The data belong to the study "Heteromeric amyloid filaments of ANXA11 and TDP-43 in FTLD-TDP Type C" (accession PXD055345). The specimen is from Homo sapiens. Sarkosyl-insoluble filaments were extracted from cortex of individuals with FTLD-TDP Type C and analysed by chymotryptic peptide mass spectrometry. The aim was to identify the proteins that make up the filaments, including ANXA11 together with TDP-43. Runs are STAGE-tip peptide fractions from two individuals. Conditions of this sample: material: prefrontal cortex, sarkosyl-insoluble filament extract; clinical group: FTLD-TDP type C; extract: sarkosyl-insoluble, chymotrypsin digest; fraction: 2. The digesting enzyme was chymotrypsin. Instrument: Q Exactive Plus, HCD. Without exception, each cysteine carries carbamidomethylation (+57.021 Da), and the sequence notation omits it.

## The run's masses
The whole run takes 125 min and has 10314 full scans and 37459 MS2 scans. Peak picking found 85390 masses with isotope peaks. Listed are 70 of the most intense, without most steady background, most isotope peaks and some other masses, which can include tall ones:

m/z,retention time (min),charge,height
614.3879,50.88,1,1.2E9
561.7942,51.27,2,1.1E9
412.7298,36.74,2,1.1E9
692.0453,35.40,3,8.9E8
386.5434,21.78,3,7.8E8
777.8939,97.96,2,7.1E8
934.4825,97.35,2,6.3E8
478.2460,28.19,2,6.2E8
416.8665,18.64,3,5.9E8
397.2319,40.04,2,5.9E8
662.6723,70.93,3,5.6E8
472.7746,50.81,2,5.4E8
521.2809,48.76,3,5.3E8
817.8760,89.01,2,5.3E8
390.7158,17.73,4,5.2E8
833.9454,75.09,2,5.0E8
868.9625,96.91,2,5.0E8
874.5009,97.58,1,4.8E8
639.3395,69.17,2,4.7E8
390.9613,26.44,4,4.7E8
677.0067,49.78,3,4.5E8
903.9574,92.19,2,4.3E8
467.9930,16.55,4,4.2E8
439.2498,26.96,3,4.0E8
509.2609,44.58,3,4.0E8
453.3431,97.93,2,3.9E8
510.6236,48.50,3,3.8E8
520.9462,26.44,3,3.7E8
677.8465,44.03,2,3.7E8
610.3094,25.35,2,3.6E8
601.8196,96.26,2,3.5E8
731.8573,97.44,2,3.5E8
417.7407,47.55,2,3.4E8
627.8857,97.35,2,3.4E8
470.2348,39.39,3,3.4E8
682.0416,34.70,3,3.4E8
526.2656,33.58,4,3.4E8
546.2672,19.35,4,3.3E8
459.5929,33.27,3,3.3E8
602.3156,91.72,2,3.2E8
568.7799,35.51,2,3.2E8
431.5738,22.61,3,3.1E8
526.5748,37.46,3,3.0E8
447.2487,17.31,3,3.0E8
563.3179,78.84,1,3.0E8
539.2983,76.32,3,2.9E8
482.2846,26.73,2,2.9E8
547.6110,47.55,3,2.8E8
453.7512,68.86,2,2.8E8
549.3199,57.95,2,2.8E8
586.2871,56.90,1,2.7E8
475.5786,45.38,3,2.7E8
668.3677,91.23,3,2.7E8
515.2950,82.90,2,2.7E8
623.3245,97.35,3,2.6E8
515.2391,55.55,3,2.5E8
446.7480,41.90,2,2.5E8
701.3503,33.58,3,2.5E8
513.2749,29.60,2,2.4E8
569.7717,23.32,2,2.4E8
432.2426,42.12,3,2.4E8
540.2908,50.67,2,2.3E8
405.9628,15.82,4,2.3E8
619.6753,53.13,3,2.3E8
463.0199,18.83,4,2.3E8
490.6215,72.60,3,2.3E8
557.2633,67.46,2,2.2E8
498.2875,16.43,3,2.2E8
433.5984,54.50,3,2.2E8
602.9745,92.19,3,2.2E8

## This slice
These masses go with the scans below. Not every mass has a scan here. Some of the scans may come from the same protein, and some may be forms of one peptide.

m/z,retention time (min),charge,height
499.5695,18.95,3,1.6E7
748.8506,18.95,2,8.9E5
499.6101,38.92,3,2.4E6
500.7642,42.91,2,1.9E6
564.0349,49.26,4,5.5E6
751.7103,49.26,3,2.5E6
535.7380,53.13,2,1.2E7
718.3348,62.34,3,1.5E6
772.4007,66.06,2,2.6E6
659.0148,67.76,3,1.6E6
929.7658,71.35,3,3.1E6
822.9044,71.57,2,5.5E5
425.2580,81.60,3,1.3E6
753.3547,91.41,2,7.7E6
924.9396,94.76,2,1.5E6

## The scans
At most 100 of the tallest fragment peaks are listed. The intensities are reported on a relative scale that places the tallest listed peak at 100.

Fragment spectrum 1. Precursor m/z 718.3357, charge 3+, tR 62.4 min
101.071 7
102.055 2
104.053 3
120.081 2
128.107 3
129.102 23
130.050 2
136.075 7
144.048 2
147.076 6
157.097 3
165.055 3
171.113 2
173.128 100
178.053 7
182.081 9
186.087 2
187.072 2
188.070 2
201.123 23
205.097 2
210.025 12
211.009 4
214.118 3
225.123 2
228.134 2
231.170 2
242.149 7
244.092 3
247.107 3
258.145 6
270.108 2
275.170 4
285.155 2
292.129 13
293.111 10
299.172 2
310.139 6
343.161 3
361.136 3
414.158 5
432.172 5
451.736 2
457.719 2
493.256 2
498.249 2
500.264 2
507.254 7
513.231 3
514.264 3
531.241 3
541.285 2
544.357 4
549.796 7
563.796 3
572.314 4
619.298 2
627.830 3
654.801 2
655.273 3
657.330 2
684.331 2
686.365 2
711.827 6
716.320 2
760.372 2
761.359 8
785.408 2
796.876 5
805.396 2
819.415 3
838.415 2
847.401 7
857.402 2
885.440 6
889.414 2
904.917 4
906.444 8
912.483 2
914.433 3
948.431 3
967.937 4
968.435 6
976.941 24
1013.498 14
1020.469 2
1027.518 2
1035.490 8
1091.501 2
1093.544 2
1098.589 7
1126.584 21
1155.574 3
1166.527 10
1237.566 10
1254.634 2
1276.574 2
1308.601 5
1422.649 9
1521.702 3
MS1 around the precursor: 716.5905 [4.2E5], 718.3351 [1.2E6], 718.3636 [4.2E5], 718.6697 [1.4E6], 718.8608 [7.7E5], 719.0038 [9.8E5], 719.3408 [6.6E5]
Top hit: SLGSDTAVNAAMESCDRIKQ (near certain)
Protein: ATP-dependent 6-phosphofructokinase, liver type (PFKL, P17858)
Marked peaks: 101.07 (imm(Q)), 102.06 (imm(E)), 104.05 (imm(M)), 130.05 (y1-NH3), 147.08 (y1), 171.11 (LG internal), 173.13 (a2), 186.09 (NA internal), 201.12 (b2), 214.12 (VN internal), 258.15 (b3), 275.17 (y2), 285.16 (AVN internal), 361.14 (GSDT internal), 544.36 (y4), 654.80 (y11++), 711.83 (y12++), 761.36 (y13++), 796.88 (y14++), 819.42 (y6), 847.40 (y15++), 889.41 (y7-NH3), 904.92 (y16++), 906.44 (y7), 948.43 (y17++), 967.94 (y18-H2O++), 968.44 (y18-NH3++), 976.94 (y18++), 1035.49 (y8), 1166.53 (y9), 1237.57 (y10), 1308.60 (y11), 1422.65 (y12), 1521.70 (y13)

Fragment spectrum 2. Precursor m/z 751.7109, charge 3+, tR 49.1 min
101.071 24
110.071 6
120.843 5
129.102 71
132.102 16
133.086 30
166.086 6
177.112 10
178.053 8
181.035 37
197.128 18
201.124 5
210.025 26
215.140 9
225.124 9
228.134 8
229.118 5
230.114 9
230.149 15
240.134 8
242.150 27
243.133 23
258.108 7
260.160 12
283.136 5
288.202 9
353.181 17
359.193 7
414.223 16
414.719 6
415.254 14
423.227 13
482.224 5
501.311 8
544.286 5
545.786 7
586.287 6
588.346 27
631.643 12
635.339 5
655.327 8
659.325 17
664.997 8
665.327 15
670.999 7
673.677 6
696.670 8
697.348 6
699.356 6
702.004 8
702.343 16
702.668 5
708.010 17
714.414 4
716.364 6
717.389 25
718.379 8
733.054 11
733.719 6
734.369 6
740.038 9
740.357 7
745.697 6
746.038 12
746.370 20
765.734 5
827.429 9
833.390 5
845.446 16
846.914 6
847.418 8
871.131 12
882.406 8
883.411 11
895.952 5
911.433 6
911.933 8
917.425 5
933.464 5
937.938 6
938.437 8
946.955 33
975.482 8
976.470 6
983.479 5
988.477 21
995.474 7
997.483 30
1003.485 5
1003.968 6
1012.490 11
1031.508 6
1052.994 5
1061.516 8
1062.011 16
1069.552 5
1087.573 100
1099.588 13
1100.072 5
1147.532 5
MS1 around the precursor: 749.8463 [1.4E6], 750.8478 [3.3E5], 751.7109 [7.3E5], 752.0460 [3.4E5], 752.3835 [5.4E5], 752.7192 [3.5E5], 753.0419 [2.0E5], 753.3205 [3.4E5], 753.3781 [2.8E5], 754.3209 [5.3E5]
Top hit: TKEVQKAMDDKRFDEATQL (near certain)
Protein: ATP-dependent 6-phosphofructokinase, liver type (PFKL, P17858)
Marked peaks: 101.07 (imm(Q)), 132.10 (y1), 230.15 (b2), 242.15 (y2-H2O), 243.13 (y2-NH3), 260.16 (y2), 359.19 (b3), 545.79 (y9-NH3++), 714.41 (b6), 745.70 (parent-H2O+++), 746.04 (parent-NH3+++), 746.37 (parent-NH3+++ 13C), 846.91 (b14++), 847.42 (b14++ 13C), 911.43 (b15++), 911.93 (b15++ 13C), 938.44 (b16-NH3++), 946.96 (b16++), 988.48 (b17-H2O++), 997.48 (b17++), 1003.49 (y17-H2O++), 1003.97 (y17-NH3++), 1012.49 (y17++), 1031.51 (b9), 1052.99 (b18-NH3++), 1061.52 (b18++), 1062.01 (b18++ 13C)

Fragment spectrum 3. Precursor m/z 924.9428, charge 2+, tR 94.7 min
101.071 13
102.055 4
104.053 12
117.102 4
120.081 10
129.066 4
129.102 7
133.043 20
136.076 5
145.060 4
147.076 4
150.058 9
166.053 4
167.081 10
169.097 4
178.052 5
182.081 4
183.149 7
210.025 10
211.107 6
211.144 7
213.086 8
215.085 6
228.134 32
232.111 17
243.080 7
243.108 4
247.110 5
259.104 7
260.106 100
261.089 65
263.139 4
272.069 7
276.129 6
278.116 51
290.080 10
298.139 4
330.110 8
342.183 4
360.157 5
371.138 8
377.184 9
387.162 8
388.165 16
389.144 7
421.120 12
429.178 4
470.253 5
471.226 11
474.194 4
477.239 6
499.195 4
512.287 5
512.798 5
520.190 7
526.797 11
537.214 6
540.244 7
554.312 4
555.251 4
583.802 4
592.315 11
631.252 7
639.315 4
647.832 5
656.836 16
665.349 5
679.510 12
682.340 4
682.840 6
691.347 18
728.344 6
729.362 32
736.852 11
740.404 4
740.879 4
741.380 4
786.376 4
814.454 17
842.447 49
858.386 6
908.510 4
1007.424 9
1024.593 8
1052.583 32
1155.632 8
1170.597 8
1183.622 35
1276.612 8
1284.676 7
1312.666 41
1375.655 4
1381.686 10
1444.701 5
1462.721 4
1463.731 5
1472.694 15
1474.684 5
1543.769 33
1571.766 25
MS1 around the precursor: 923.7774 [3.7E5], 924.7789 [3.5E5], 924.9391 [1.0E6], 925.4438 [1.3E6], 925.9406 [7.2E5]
Top hit: SGNQSVRLPLMECVQM (near certain)
Protein: ATP-dependent 6-phosphofructokinase, liver type (PFKL, P17858)
Marked peaks: 101.07 (imm(Q)), 102.06 (imm(E)), 104.05 (imm(M)), 133.04 (imm(C(cam))), 145.06 (b2), 150.06 (y1), 183.15 (LP-CO internal), 211.14 (LP internal), 228.13 (VQ internal), 243.11 (NQ internal), 259.10 (b3), 260.11 (y2-H2O), 261.09 (y2-NH3), 272.07 (EC-H2O internal), 278.12 (y2), 290.08 (EC internal), 342.18 (PLM internal), 360.16 (y3-NH3), 377.18 (y3), 387.16 (b4), 388.17 (CVQ internal), 421.12 (MEC internal), 470.25 (b9++), 471.23 (PLME internal), 474.19 (b5), 520.19 (y4-NH3), 526.80 (b10++), 537.21 (y4), 555.25 (b6-H2O), 583.80 (b11-NH3++), 592.32 (b11++), 631.25 (PLMEC internal), 647.83 (b12-H2O++), 656.84 (b12++), 728.34 (b13-NH3++), 729.36 (b7), 736.85 (b13++), 814.45 (a8), 842.45 (b8), 1007.42 (y8), 1024.59 (a10), 1052.58 (b10), 1155.63 (a11), 1183.62 (b11), 1276.61 (y10), 1284.68 (a12), 1312.67 (b12), 1444.70 (y12-H2O), 1462.72 (y12), 1463.73 (y12 13C), 1472.69 (b13), 1543.77 (a14), 1571.77 (b14)

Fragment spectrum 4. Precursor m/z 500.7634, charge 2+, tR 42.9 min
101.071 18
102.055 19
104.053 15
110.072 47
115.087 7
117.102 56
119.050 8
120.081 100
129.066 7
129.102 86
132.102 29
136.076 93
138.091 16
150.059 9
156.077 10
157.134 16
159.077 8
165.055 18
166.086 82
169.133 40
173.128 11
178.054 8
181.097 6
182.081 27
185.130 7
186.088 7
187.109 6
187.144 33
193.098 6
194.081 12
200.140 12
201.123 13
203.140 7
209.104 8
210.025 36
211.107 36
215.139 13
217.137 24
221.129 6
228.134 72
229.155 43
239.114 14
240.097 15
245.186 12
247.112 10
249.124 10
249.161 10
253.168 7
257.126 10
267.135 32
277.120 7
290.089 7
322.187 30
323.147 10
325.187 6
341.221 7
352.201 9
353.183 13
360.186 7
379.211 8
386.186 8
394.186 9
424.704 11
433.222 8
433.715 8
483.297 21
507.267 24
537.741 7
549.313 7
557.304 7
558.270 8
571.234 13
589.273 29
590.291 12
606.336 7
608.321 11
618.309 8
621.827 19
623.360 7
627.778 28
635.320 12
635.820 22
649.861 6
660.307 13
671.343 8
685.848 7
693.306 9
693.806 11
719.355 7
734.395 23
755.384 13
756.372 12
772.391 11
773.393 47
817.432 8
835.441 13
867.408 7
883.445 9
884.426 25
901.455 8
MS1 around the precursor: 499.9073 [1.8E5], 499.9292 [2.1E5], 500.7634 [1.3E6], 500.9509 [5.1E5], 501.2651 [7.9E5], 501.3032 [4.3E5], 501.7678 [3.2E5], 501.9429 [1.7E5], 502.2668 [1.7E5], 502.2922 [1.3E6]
Top hit: VQLAHGQTF (near certain)
Protein: Large ribosomal subunit protein uL23m (MRPL23, Q16540)
Marked peaks: 101.07 (imm(Q)), 110.07 (imm(H)), 120.08 (imm(F)), 166.09 (y1), 200.14 (a2), 211.11 (b2-NH3), 228.13 (b2), 249.12 (y2-H2O), 267.14 (y2), 322.19 (LAH internal), 323.15 (HGQ internal), 341.22 (b3), 379.21 (LAHG internal), 394.19 (AHGQ internal), 549.31 (b5), 589.27 (y5), 606.34 (b6), 660.31 (y6), 734.40 (b7), 755.38 (y7-H2O), 756.37 (y7-NH3), 773.39 (y7), 817.43 (b8-H2O), 835.44 (b8), 883.45 (y8-H2O), 884.43 (y8-NH3), 901.46 (y8)

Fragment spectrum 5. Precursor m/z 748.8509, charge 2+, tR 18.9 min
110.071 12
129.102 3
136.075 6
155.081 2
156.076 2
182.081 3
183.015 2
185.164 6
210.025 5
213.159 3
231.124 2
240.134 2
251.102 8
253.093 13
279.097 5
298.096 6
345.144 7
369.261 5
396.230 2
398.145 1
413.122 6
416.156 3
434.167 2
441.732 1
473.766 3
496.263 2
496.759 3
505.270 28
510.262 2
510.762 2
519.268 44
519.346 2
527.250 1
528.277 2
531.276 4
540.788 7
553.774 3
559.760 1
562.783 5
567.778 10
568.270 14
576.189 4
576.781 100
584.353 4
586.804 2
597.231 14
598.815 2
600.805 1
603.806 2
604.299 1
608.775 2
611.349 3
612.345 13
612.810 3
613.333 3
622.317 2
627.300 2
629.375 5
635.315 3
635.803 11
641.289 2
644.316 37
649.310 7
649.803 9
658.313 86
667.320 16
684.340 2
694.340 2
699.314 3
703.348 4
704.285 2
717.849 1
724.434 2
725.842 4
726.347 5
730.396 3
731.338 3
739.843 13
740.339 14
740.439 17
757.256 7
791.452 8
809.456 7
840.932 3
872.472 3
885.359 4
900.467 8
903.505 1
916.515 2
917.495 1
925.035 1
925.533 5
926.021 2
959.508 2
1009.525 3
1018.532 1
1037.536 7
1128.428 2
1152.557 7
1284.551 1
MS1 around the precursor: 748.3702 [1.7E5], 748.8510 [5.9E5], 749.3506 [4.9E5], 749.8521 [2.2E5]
Top hit: VLRNEKCHDYY (near certain)
Protein: ATP-dependent 6-phosphofructokinase, liver type (PFKL, P17858)
Marked peaks: 110.07 (imm(H)), 136.08 (imm(Y)), 182.08 (y1), 185.16 (a2), 213.16 (b2), 251.10 (DY-CO internal), 253.09 (HD internal), 279.10 (DY internal), 298.10 (CH internal), 345.14 (y2), 369.26 (b3), 413.12 (CHD internal), 416.16 (HDY internal), 441.73 (b7-H2O++), 510.26 (b8-H2O++), 510.76 (b8-NH3++), 519.27 (b8++), 567.78 (b9-H2O++), 568.27 (b9-NH3++), 576.19 (CHDY internal), 576.78 (b9++), 584.35 (a5), 597.23 (y4), 612.35 (b5), 649.31 (b10-H2O++), 649.80 (b10-NH3++), 658.31 (b10++), 699.31 (y10++), 739.84 (parent-H2O++), 740.34 (parent-NH3++), 740.44 (b6), 757.26 (y5), 872.47 (a7), 885.36 (y6), 900.47 (b7), 1037.54 (b8), 1128.43 (y8), 1152.56 (b9), 1284.55 (y9)

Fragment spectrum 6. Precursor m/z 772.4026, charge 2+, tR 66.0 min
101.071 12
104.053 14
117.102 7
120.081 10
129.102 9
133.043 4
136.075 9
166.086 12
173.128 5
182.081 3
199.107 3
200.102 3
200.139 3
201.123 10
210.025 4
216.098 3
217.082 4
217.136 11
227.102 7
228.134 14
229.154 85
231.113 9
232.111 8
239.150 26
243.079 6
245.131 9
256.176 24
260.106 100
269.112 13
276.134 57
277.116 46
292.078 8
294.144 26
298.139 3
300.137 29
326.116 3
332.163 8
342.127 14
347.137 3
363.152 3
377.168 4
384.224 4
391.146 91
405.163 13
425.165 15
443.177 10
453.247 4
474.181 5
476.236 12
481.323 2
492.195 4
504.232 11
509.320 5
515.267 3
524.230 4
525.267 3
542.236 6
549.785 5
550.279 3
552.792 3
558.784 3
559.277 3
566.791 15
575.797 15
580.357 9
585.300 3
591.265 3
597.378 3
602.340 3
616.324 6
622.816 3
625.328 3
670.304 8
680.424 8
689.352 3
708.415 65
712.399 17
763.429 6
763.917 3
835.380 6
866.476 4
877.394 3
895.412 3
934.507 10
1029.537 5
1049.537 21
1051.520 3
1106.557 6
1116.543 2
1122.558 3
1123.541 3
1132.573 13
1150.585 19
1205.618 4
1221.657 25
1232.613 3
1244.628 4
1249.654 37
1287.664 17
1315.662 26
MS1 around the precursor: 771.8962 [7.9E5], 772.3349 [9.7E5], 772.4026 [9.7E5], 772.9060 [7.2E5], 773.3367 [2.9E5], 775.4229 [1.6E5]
Top hit: VRPGVAQPEDTVQF via the M+1 peak (near certain)
Protein: Large ribosomal subunit protein uL23m (MRPL23, Q16540)
Marked peaks: 101.07 (imm(Q)), 120.08 (imm(F)), 166.09 (y1), 228.13 (GVA internal), 239.15 (b2-NH3), 256.18 (b2), 276.13 (y2-H2O), 277.12 (y2-NH3), 294.14 (y2), 342.13 (PED internal), 443.18 (PEDT internal), 453.25 (PGVAQ internal), 481.32 (a5), 509.32 (b5), 525.27 (b10++), 566.79 (b11-H2O++), 575.80 (b11++), 580.36 (b6), 616.32 (b12-H2O++), 625.33 (b12++), 670.30 (PEDTVQ internal), 680.42 (a7), 689.35 (b13++), 708.42 (b7), 835.38 (y7), 934.51 (b9), 1049.54 (b10), 1132.57 (b11-H2O), 1150.59 (b11), 1221.66 (a12), 1232.61 (b12-NH3), 1249.65 (b12)

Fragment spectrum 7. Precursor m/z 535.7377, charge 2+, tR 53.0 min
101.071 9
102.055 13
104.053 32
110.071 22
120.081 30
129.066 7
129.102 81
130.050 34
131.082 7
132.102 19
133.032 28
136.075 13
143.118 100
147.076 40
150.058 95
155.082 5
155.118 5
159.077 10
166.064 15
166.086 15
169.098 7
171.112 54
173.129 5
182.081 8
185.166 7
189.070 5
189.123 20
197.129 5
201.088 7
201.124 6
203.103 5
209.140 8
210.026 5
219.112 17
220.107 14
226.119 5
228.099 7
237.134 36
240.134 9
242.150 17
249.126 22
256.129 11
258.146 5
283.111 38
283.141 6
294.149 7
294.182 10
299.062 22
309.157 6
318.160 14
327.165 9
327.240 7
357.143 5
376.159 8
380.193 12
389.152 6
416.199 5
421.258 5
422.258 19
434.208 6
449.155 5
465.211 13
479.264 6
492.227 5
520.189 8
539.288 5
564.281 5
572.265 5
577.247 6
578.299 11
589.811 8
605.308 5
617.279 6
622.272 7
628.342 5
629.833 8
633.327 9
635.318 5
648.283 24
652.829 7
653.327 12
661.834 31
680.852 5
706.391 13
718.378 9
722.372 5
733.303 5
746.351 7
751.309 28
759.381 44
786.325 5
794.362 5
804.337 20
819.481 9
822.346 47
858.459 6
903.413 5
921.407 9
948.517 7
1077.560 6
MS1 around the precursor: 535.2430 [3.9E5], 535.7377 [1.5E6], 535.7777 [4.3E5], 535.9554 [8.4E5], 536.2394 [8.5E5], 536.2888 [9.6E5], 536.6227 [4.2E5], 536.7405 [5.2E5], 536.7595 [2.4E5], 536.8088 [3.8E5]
Top hit: SSKMGMEAVM (near certain)
Protein: ATP-dependent 6-phosphofructokinase, liver type (PFKL, P17858)
Marked peaks: 102.06 (imm(E)), 104.05 (imm(M)), 147.08 (a2), 150.06 (y1), 249.13 (y2), 376.16 (b7++), 416.20 (b4-H2O), 434.21 (b4), 449.16 (MGME internal), 622.27 (b6), 733.30 (b7-H2O), 751.31 (b7), 804.34 (b8-H2O), 822.35 (b8), 903.41 (b9-H2O), 921.41 (b9)

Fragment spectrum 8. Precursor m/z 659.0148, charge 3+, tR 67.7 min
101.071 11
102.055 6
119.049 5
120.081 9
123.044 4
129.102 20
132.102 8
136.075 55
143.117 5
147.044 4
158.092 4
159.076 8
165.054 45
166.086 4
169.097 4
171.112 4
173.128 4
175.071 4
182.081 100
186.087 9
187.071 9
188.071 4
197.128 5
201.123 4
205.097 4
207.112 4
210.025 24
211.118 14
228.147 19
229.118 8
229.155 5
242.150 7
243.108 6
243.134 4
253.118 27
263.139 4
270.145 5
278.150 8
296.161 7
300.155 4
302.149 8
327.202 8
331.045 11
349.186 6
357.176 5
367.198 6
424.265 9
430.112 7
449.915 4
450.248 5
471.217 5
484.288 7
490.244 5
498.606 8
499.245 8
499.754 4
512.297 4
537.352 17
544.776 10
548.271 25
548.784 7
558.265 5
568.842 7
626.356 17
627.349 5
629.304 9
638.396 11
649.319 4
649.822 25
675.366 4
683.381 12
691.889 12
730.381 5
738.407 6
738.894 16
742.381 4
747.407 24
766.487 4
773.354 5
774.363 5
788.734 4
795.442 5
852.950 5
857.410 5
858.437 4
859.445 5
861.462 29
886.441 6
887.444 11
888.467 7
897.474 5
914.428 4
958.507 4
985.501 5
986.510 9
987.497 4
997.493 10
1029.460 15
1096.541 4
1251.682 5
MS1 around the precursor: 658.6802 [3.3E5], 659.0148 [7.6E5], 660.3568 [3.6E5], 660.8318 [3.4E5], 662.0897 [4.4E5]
Top hit: ARPVLTKEQLDNQLDAY via the M+1 peak (near certain)
Protein: Chromatin target of PRMT1 protein (CHTOP, Q9Y3Y2)
Marked peaks: 101.07 (imm(Q)), 102.06 (imm(E)), 136.08 (imm(Y)), 159.08 (DA-CO internal), 182.08 (y1), 187.07 (DA internal), 197.13 (PV internal), 201.12 (LD-CO internal), 211.12 (b2-NH3), 228.15 (b2), 229.12 (LD internal), 242.15 (QL internal), 243.11 (NQ internal), 253.12 (y2), 300.16 (LDA internal), 357.18 (QLD internal), 424.27 (b4), 471.22 (QLDN internal), 512.30 (b9++), 537.35 (b5), 568.84 (b10++), 626.36 (b11++), 638.40 (b6), 683.38 (b12++), 738.41 (b13-H2O++), 738.89 (b13-NH3++), 747.41 (b13++), 766.49 (b7), 795.44 (b14-NH3++), 852.95 (b15-NH3++), 861.46 (b15++), 888.47 (b16-NH3++)

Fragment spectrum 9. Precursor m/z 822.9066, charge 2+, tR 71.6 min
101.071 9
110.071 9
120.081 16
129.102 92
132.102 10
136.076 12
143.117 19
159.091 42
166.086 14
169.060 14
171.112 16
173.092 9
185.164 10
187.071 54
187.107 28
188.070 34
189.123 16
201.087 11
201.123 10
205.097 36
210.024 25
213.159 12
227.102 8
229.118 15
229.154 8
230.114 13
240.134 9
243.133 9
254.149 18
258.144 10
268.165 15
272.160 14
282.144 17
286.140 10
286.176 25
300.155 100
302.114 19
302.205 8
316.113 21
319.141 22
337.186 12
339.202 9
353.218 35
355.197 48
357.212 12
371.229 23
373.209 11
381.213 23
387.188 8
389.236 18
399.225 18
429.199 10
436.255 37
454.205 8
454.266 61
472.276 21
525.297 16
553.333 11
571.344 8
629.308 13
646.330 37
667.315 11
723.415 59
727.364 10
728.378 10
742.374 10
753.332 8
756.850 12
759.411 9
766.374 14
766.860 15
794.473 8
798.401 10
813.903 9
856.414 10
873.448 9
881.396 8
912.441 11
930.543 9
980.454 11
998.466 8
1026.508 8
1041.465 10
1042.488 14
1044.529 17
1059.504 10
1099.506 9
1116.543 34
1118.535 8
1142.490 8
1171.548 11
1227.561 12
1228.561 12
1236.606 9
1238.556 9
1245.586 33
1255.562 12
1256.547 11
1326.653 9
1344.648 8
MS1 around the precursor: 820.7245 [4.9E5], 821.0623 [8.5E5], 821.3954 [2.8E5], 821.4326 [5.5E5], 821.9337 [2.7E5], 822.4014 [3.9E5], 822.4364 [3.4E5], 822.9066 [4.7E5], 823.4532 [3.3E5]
Top hit: EGLVEGGENIKQANW via the M+1 peak (near certain)
Protein: ATP-dependent 6-phosphofructokinase, liver type (PFKL, P17858)
Marked peaks: 101.07 (imm(Q)), 159.09 (imm(W)), 169.06 (b2-H2O), 187.07 (b2), 205.10 (y1), 272.16 (a3), 282.14 (b3-H2O), 286.14 (VEG internal), 300.16 (b3), 302.11 (y2-NH3), 319.14 (y2), 371.23 (a4), 381.21 (b4-H2O), 399.23 (b4), 629.31 (y5-NH3), 646.33 (y5), 742.37 (y6-NH3), 753.33 (b8-H2O), 759.41 (y6), 813.90 (parent-NH3++), 856.41 (y7-NH3), 873.45 (y7), 980.45 (b10-H2O), 998.47 (b10), 1042.49 (y9-NH3), 1059.50 (y9), 1099.51 (y10-NH3), 1116.54 (y10), 1227.56 (y11-H2O), 1228.56 (y11-NH3), 1236.61 (b12-H2O), 1245.59 (y11), 1326.65 (y12-H2O), 1344.65 (y12)

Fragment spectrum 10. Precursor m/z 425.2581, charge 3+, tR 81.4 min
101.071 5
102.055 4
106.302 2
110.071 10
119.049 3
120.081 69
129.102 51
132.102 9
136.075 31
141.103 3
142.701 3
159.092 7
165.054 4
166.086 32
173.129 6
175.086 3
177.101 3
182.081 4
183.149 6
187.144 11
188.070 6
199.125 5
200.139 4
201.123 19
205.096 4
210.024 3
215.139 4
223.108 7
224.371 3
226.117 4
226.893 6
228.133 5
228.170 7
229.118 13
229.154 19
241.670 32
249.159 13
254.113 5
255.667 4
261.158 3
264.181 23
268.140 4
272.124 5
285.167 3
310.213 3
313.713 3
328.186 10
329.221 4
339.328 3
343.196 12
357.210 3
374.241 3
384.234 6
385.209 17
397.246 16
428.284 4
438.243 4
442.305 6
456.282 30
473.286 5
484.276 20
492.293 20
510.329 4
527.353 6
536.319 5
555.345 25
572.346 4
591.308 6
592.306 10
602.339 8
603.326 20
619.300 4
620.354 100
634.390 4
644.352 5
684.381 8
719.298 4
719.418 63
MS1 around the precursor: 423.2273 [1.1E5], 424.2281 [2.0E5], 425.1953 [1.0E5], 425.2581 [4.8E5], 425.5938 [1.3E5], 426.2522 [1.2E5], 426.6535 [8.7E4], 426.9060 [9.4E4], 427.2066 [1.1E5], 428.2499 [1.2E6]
Top hit: VKDLVVQRLGF (near certain)
Protein: ATP-dependent 6-phosphofructokinase, liver type (PFKL, P17858)
Marked peaks: 101.07 (imm(Q)), 120.08 (imm(F)), 166.09 (y1), 200.14 (VQ-CO internal), 201.12 (DL-CO internal), 205.10 (y2-H2O), 223.11 (y2), 228.13 (VQ internal), 228.17 (b2), 229.12 (DL internal), 285.17 (QR internal), 328.19 (DLV internal), 343.20 (b3), 357.21 (KDL internal), 384.23 (VQR internal), 428.28 (a4), 456.28 (b4), 492.29 (y4), 527.35 (a5), 555.35 (b5), 603.33 (y5-NH3), 620.35 (y5), 719.42 (y6)

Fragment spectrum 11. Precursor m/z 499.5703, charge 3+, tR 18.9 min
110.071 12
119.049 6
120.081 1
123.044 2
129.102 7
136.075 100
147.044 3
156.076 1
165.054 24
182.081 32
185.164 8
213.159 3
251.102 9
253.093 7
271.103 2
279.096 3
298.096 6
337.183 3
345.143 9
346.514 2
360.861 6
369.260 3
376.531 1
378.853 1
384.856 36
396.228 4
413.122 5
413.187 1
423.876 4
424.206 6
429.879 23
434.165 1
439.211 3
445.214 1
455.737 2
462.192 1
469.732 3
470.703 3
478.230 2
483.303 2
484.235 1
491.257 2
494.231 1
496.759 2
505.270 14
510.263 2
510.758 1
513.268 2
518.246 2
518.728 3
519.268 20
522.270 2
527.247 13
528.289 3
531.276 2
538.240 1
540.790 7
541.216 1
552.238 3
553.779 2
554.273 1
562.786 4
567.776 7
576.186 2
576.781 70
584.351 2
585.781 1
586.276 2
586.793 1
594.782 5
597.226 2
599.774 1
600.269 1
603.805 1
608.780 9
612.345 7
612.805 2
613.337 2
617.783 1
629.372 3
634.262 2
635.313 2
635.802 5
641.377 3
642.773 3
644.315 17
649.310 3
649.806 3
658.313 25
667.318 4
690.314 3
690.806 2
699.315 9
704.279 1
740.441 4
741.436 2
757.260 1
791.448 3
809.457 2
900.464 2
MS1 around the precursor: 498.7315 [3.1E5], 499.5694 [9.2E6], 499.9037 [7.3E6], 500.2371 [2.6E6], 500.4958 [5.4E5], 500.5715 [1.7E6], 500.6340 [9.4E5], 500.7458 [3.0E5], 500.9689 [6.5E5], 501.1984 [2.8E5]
Same neutral mass as scan 5, in a different charge state and at about the same time. Recurring here: scan 5's b8++, b9++, b10++, y1, y2, y4, y5 and y10++.
Top hit: VLRNEKCHDYY (near certain)
Protein: ATP-dependent 6-phosphofructokinase, liver type (PFKL, P17858)
Marked peaks: 110.07 (imm(H)), 136.08 (imm(Y)), 182.08 (y1), 185.16 (a2), 213.16 (b2), 251.10 (DY-CO internal), 253.09 (HD internal), 279.10 (DY internal), 298.10 (CH internal), 345.14 (y2), 369.26 (b3), 413.12 (CHD internal), 483.30 (b4), 510.26 (b8-H2O++), 510.76 (b8-NH3++), 519.27 (b8++), 528.29 (RNEK internal), 541.22 (KCHD internal), 567.78 (b9-H2O++), 576.19 (CHDY internal), 576.78 (b9++), 584.35 (a5), 597.23 (y4), 612.35 (b5), 634.26 (y9-NH3++), 642.77 (y9++), 649.31 (b10-H2O++), 649.81 (b10-NH3++), 658.31 (b10++), 690.31 (y10-H2O++), 690.81 (y10-NH3++), 699.32 (y10++), 740.44 (b6), 757.26 (y5), 900.46 (b7)

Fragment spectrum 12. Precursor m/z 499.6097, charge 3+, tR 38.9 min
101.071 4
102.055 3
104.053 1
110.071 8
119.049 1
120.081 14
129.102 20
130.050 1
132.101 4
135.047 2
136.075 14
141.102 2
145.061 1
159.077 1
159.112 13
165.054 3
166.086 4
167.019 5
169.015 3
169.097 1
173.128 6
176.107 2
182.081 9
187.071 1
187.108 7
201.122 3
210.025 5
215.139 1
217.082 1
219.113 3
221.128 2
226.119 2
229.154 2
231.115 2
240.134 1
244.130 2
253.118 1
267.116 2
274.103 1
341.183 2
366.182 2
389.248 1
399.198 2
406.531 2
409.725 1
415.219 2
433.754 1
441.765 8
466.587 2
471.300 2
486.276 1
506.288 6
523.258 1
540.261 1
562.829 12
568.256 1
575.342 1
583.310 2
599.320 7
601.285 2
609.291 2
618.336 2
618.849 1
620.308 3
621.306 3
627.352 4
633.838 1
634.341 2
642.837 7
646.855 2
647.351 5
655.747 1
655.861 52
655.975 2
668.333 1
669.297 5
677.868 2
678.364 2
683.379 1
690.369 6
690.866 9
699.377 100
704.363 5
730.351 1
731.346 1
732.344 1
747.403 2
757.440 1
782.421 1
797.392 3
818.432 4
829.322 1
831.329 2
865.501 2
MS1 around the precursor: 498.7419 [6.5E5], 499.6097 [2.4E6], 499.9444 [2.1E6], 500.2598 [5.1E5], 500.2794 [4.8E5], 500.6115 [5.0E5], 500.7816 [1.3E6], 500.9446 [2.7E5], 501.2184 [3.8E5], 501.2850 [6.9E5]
Top hit: VSGELEHVTRRTL (near certain)
Protein: ATP-dependent 6-phosphofructokinase, liver type (PFKL, P17858)
Marked peaks: 102.06 (imm(E)), 110.07 (imm(H)), 132.10 (y1), 145.06 (SG internal), 159.08 (GE-CO internal), 159.11 (a2), 169.10 (b2-H2O), 173.13 (VT-CO internal), 187.07 (GE internal), 187.11 (b2), 201.12 (VT internal), 215.14 (y2-H2O), 226.12 (b3-H2O), 244.13 (b3), 274.10 (SGE internal), 389.25 (y3), 441.77 (y7++), 466.59 (y12+++), 506.29 (y8++), 562.83 (y9++), 627.35 (y10++), 646.86 (y11-H2O++), 647.35 (y11-NH3++), 655.86 (y11++), 690.37 (y12-H2O++), 690.87 (y12-NH3++), 699.38 (y12++), 865.50 (y7-NH3)

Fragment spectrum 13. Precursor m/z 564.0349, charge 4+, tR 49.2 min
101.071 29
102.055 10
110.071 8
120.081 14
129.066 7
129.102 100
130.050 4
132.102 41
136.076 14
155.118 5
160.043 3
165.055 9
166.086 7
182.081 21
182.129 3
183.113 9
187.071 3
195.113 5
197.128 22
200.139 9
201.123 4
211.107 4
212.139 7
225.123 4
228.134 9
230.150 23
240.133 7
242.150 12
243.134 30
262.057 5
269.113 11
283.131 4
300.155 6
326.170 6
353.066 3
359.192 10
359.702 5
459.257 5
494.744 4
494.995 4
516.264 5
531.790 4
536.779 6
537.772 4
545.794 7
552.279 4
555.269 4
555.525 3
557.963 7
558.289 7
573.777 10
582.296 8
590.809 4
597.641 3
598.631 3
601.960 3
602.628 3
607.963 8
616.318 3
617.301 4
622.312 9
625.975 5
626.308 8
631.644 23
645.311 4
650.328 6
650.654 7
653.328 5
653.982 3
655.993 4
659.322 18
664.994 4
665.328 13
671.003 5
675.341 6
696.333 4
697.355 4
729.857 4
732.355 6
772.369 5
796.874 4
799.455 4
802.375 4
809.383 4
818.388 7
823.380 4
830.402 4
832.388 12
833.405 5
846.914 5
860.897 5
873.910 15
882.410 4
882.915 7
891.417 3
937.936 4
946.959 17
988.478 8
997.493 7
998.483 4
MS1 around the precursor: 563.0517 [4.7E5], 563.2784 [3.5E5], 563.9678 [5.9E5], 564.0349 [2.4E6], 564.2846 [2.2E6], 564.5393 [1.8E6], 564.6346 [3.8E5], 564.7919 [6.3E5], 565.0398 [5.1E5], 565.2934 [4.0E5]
Same neutral mass as scan 2, at another charge and at about the same time. Recurring here: that scan's b2, b3, b14++, b16++, b17++ and y1.
Top hit: TKEVQKAMDDKRFDEATQL (near certain)
Protein: ATP-dependent 6-phosphofructokinase, liver type (PFKL, P17858)
Marked peaks: 101.07 (imm(Q)), 102.06 (imm(E)), 120.08 (imm(F)), 132.10 (y1), 212.14 (b2-H2O), 230.15 (b2), 242.15 (y2-H2O), 243.13 (y2-NH3), 359.19 (b3), 516.26 (b9++), 573.78 (b10++), 607.96 (b15+++), 631.64 (b16+++), 665.33 (b17+++), 675.34 (y17+++), 823.38 (y7), 846.91 (b14++), 946.96 (b16++), 988.48 (b17-H2O++), 997.49 (b17++)

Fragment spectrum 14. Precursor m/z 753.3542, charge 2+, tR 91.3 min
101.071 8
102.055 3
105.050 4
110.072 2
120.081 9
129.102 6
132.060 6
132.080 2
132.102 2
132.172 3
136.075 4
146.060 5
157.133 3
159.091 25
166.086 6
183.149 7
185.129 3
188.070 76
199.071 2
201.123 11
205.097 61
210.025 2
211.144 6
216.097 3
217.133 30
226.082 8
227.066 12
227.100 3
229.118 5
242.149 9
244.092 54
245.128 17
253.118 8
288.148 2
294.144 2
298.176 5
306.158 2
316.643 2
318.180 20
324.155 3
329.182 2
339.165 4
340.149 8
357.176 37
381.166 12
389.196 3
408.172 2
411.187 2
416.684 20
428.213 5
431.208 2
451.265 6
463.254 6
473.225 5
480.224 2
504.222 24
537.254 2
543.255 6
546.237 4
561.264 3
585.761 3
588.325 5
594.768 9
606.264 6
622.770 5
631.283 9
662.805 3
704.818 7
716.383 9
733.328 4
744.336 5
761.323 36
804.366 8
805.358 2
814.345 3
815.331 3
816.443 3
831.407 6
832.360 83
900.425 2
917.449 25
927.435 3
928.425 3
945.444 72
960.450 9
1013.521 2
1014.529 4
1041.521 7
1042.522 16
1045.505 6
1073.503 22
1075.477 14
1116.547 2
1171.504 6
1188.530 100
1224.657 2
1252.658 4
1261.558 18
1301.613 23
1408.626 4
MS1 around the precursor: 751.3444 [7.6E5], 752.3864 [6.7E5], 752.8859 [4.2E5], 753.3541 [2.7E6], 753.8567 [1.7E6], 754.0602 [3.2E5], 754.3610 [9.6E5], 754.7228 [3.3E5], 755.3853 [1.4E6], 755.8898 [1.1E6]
Top hit: RMTDQEAIQDLW (near certain)
Protein: Nucleophosmin (NPM1, P06748)
Marked peaks: 101.07 (imm(Q)), 102.06 (imm(E)), 157.13 (AI-CO internal), 159.09 (imm(W)), 185.13 (AI internal), 201.12 (DL-CO internal), 205.10 (y1), 216.10 (DQ-CO internal), 229.12 (DL internal), 242.15 (IQ internal), 244.09 (DQ internal), 288.15 (b2), 318.18 (y2), 357.18 (IQD internal), 381.17 (b6++), 389.20 (b3), 408.17 (b7-NH3++), 416.68 (b7++), 428.21 (AIQD internal), 473.23 (b8++), 504.22 (b4), 537.25 (b9++), 543.26 (y4-H2O), 561.26 (y4), 585.76 (b10-H2O++), 594.77 (b10++), 733.33 (a6), 761.32 (b6), 804.37 (a7), 814.35 (b7-H2O), 815.33 (b7-NH3), 832.36 (b7), 917.45 (a8), 927.44 (b8-H2O), 928.43 (b8-NH3), 945.44 (b8), 1045.51 (a9), 1073.50 (b9), 1171.50 (b10-NH3), 1188.53 (b10), 1301.61 (b11)

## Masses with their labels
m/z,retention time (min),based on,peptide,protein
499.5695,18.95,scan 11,VLRNEKCHDYY,PFKL
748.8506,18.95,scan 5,VLRNEKCHDYY,PFKL
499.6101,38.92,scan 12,VSGELEHVTRRTL,PFKL
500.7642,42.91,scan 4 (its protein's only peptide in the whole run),VQLAHGQTF,MRPL23 (rests on one peptide)
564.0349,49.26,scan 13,TKEVQKAMDDKRFDEATQL,PFKL
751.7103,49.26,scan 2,TKEVQKAMDDKRFDEATQL,PFKL
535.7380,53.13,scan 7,SSKMGMEAVM,PFKL
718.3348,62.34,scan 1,SLGSDTAVNAAMESCDRIKQ,PFKL
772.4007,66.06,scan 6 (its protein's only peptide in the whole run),VRPGVAQPEDTVQF via the M+1 peak,MRPL23 (rests on one peptide)
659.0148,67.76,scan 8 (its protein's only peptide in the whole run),ARPVLTKEQLDNQLDAY via the M+1 peak,CHTOP (rests on one peptide)
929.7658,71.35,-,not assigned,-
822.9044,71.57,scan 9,EGLVEGGENIKQANW via the M+1 peak,PFKL
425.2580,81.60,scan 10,VKDLVVQRLGF,PFKL
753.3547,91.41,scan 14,RMTDQEAIQDLW,NPM1
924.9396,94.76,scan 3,SGNQSVRLPLMECVQM,PFKL

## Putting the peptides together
- Scans 1, 2, 3, 5, 7, 9, 10, 11, 12 and 13: 8 peptides of ATP-dependent 6-phosphofructokinase, liver type (PFKL, P17858). These scans cover residues 56-70, 279-289, 313-322, 339-373, 538-557, 624-634 and 762-774 of its 780 residues.
- Scans 4 and 6: 2 peptides of Large ribosomal subunit protein uL23m (MRPL23, Q16540). These scans cover residues 29-42 and 97-105 of its 153 residues.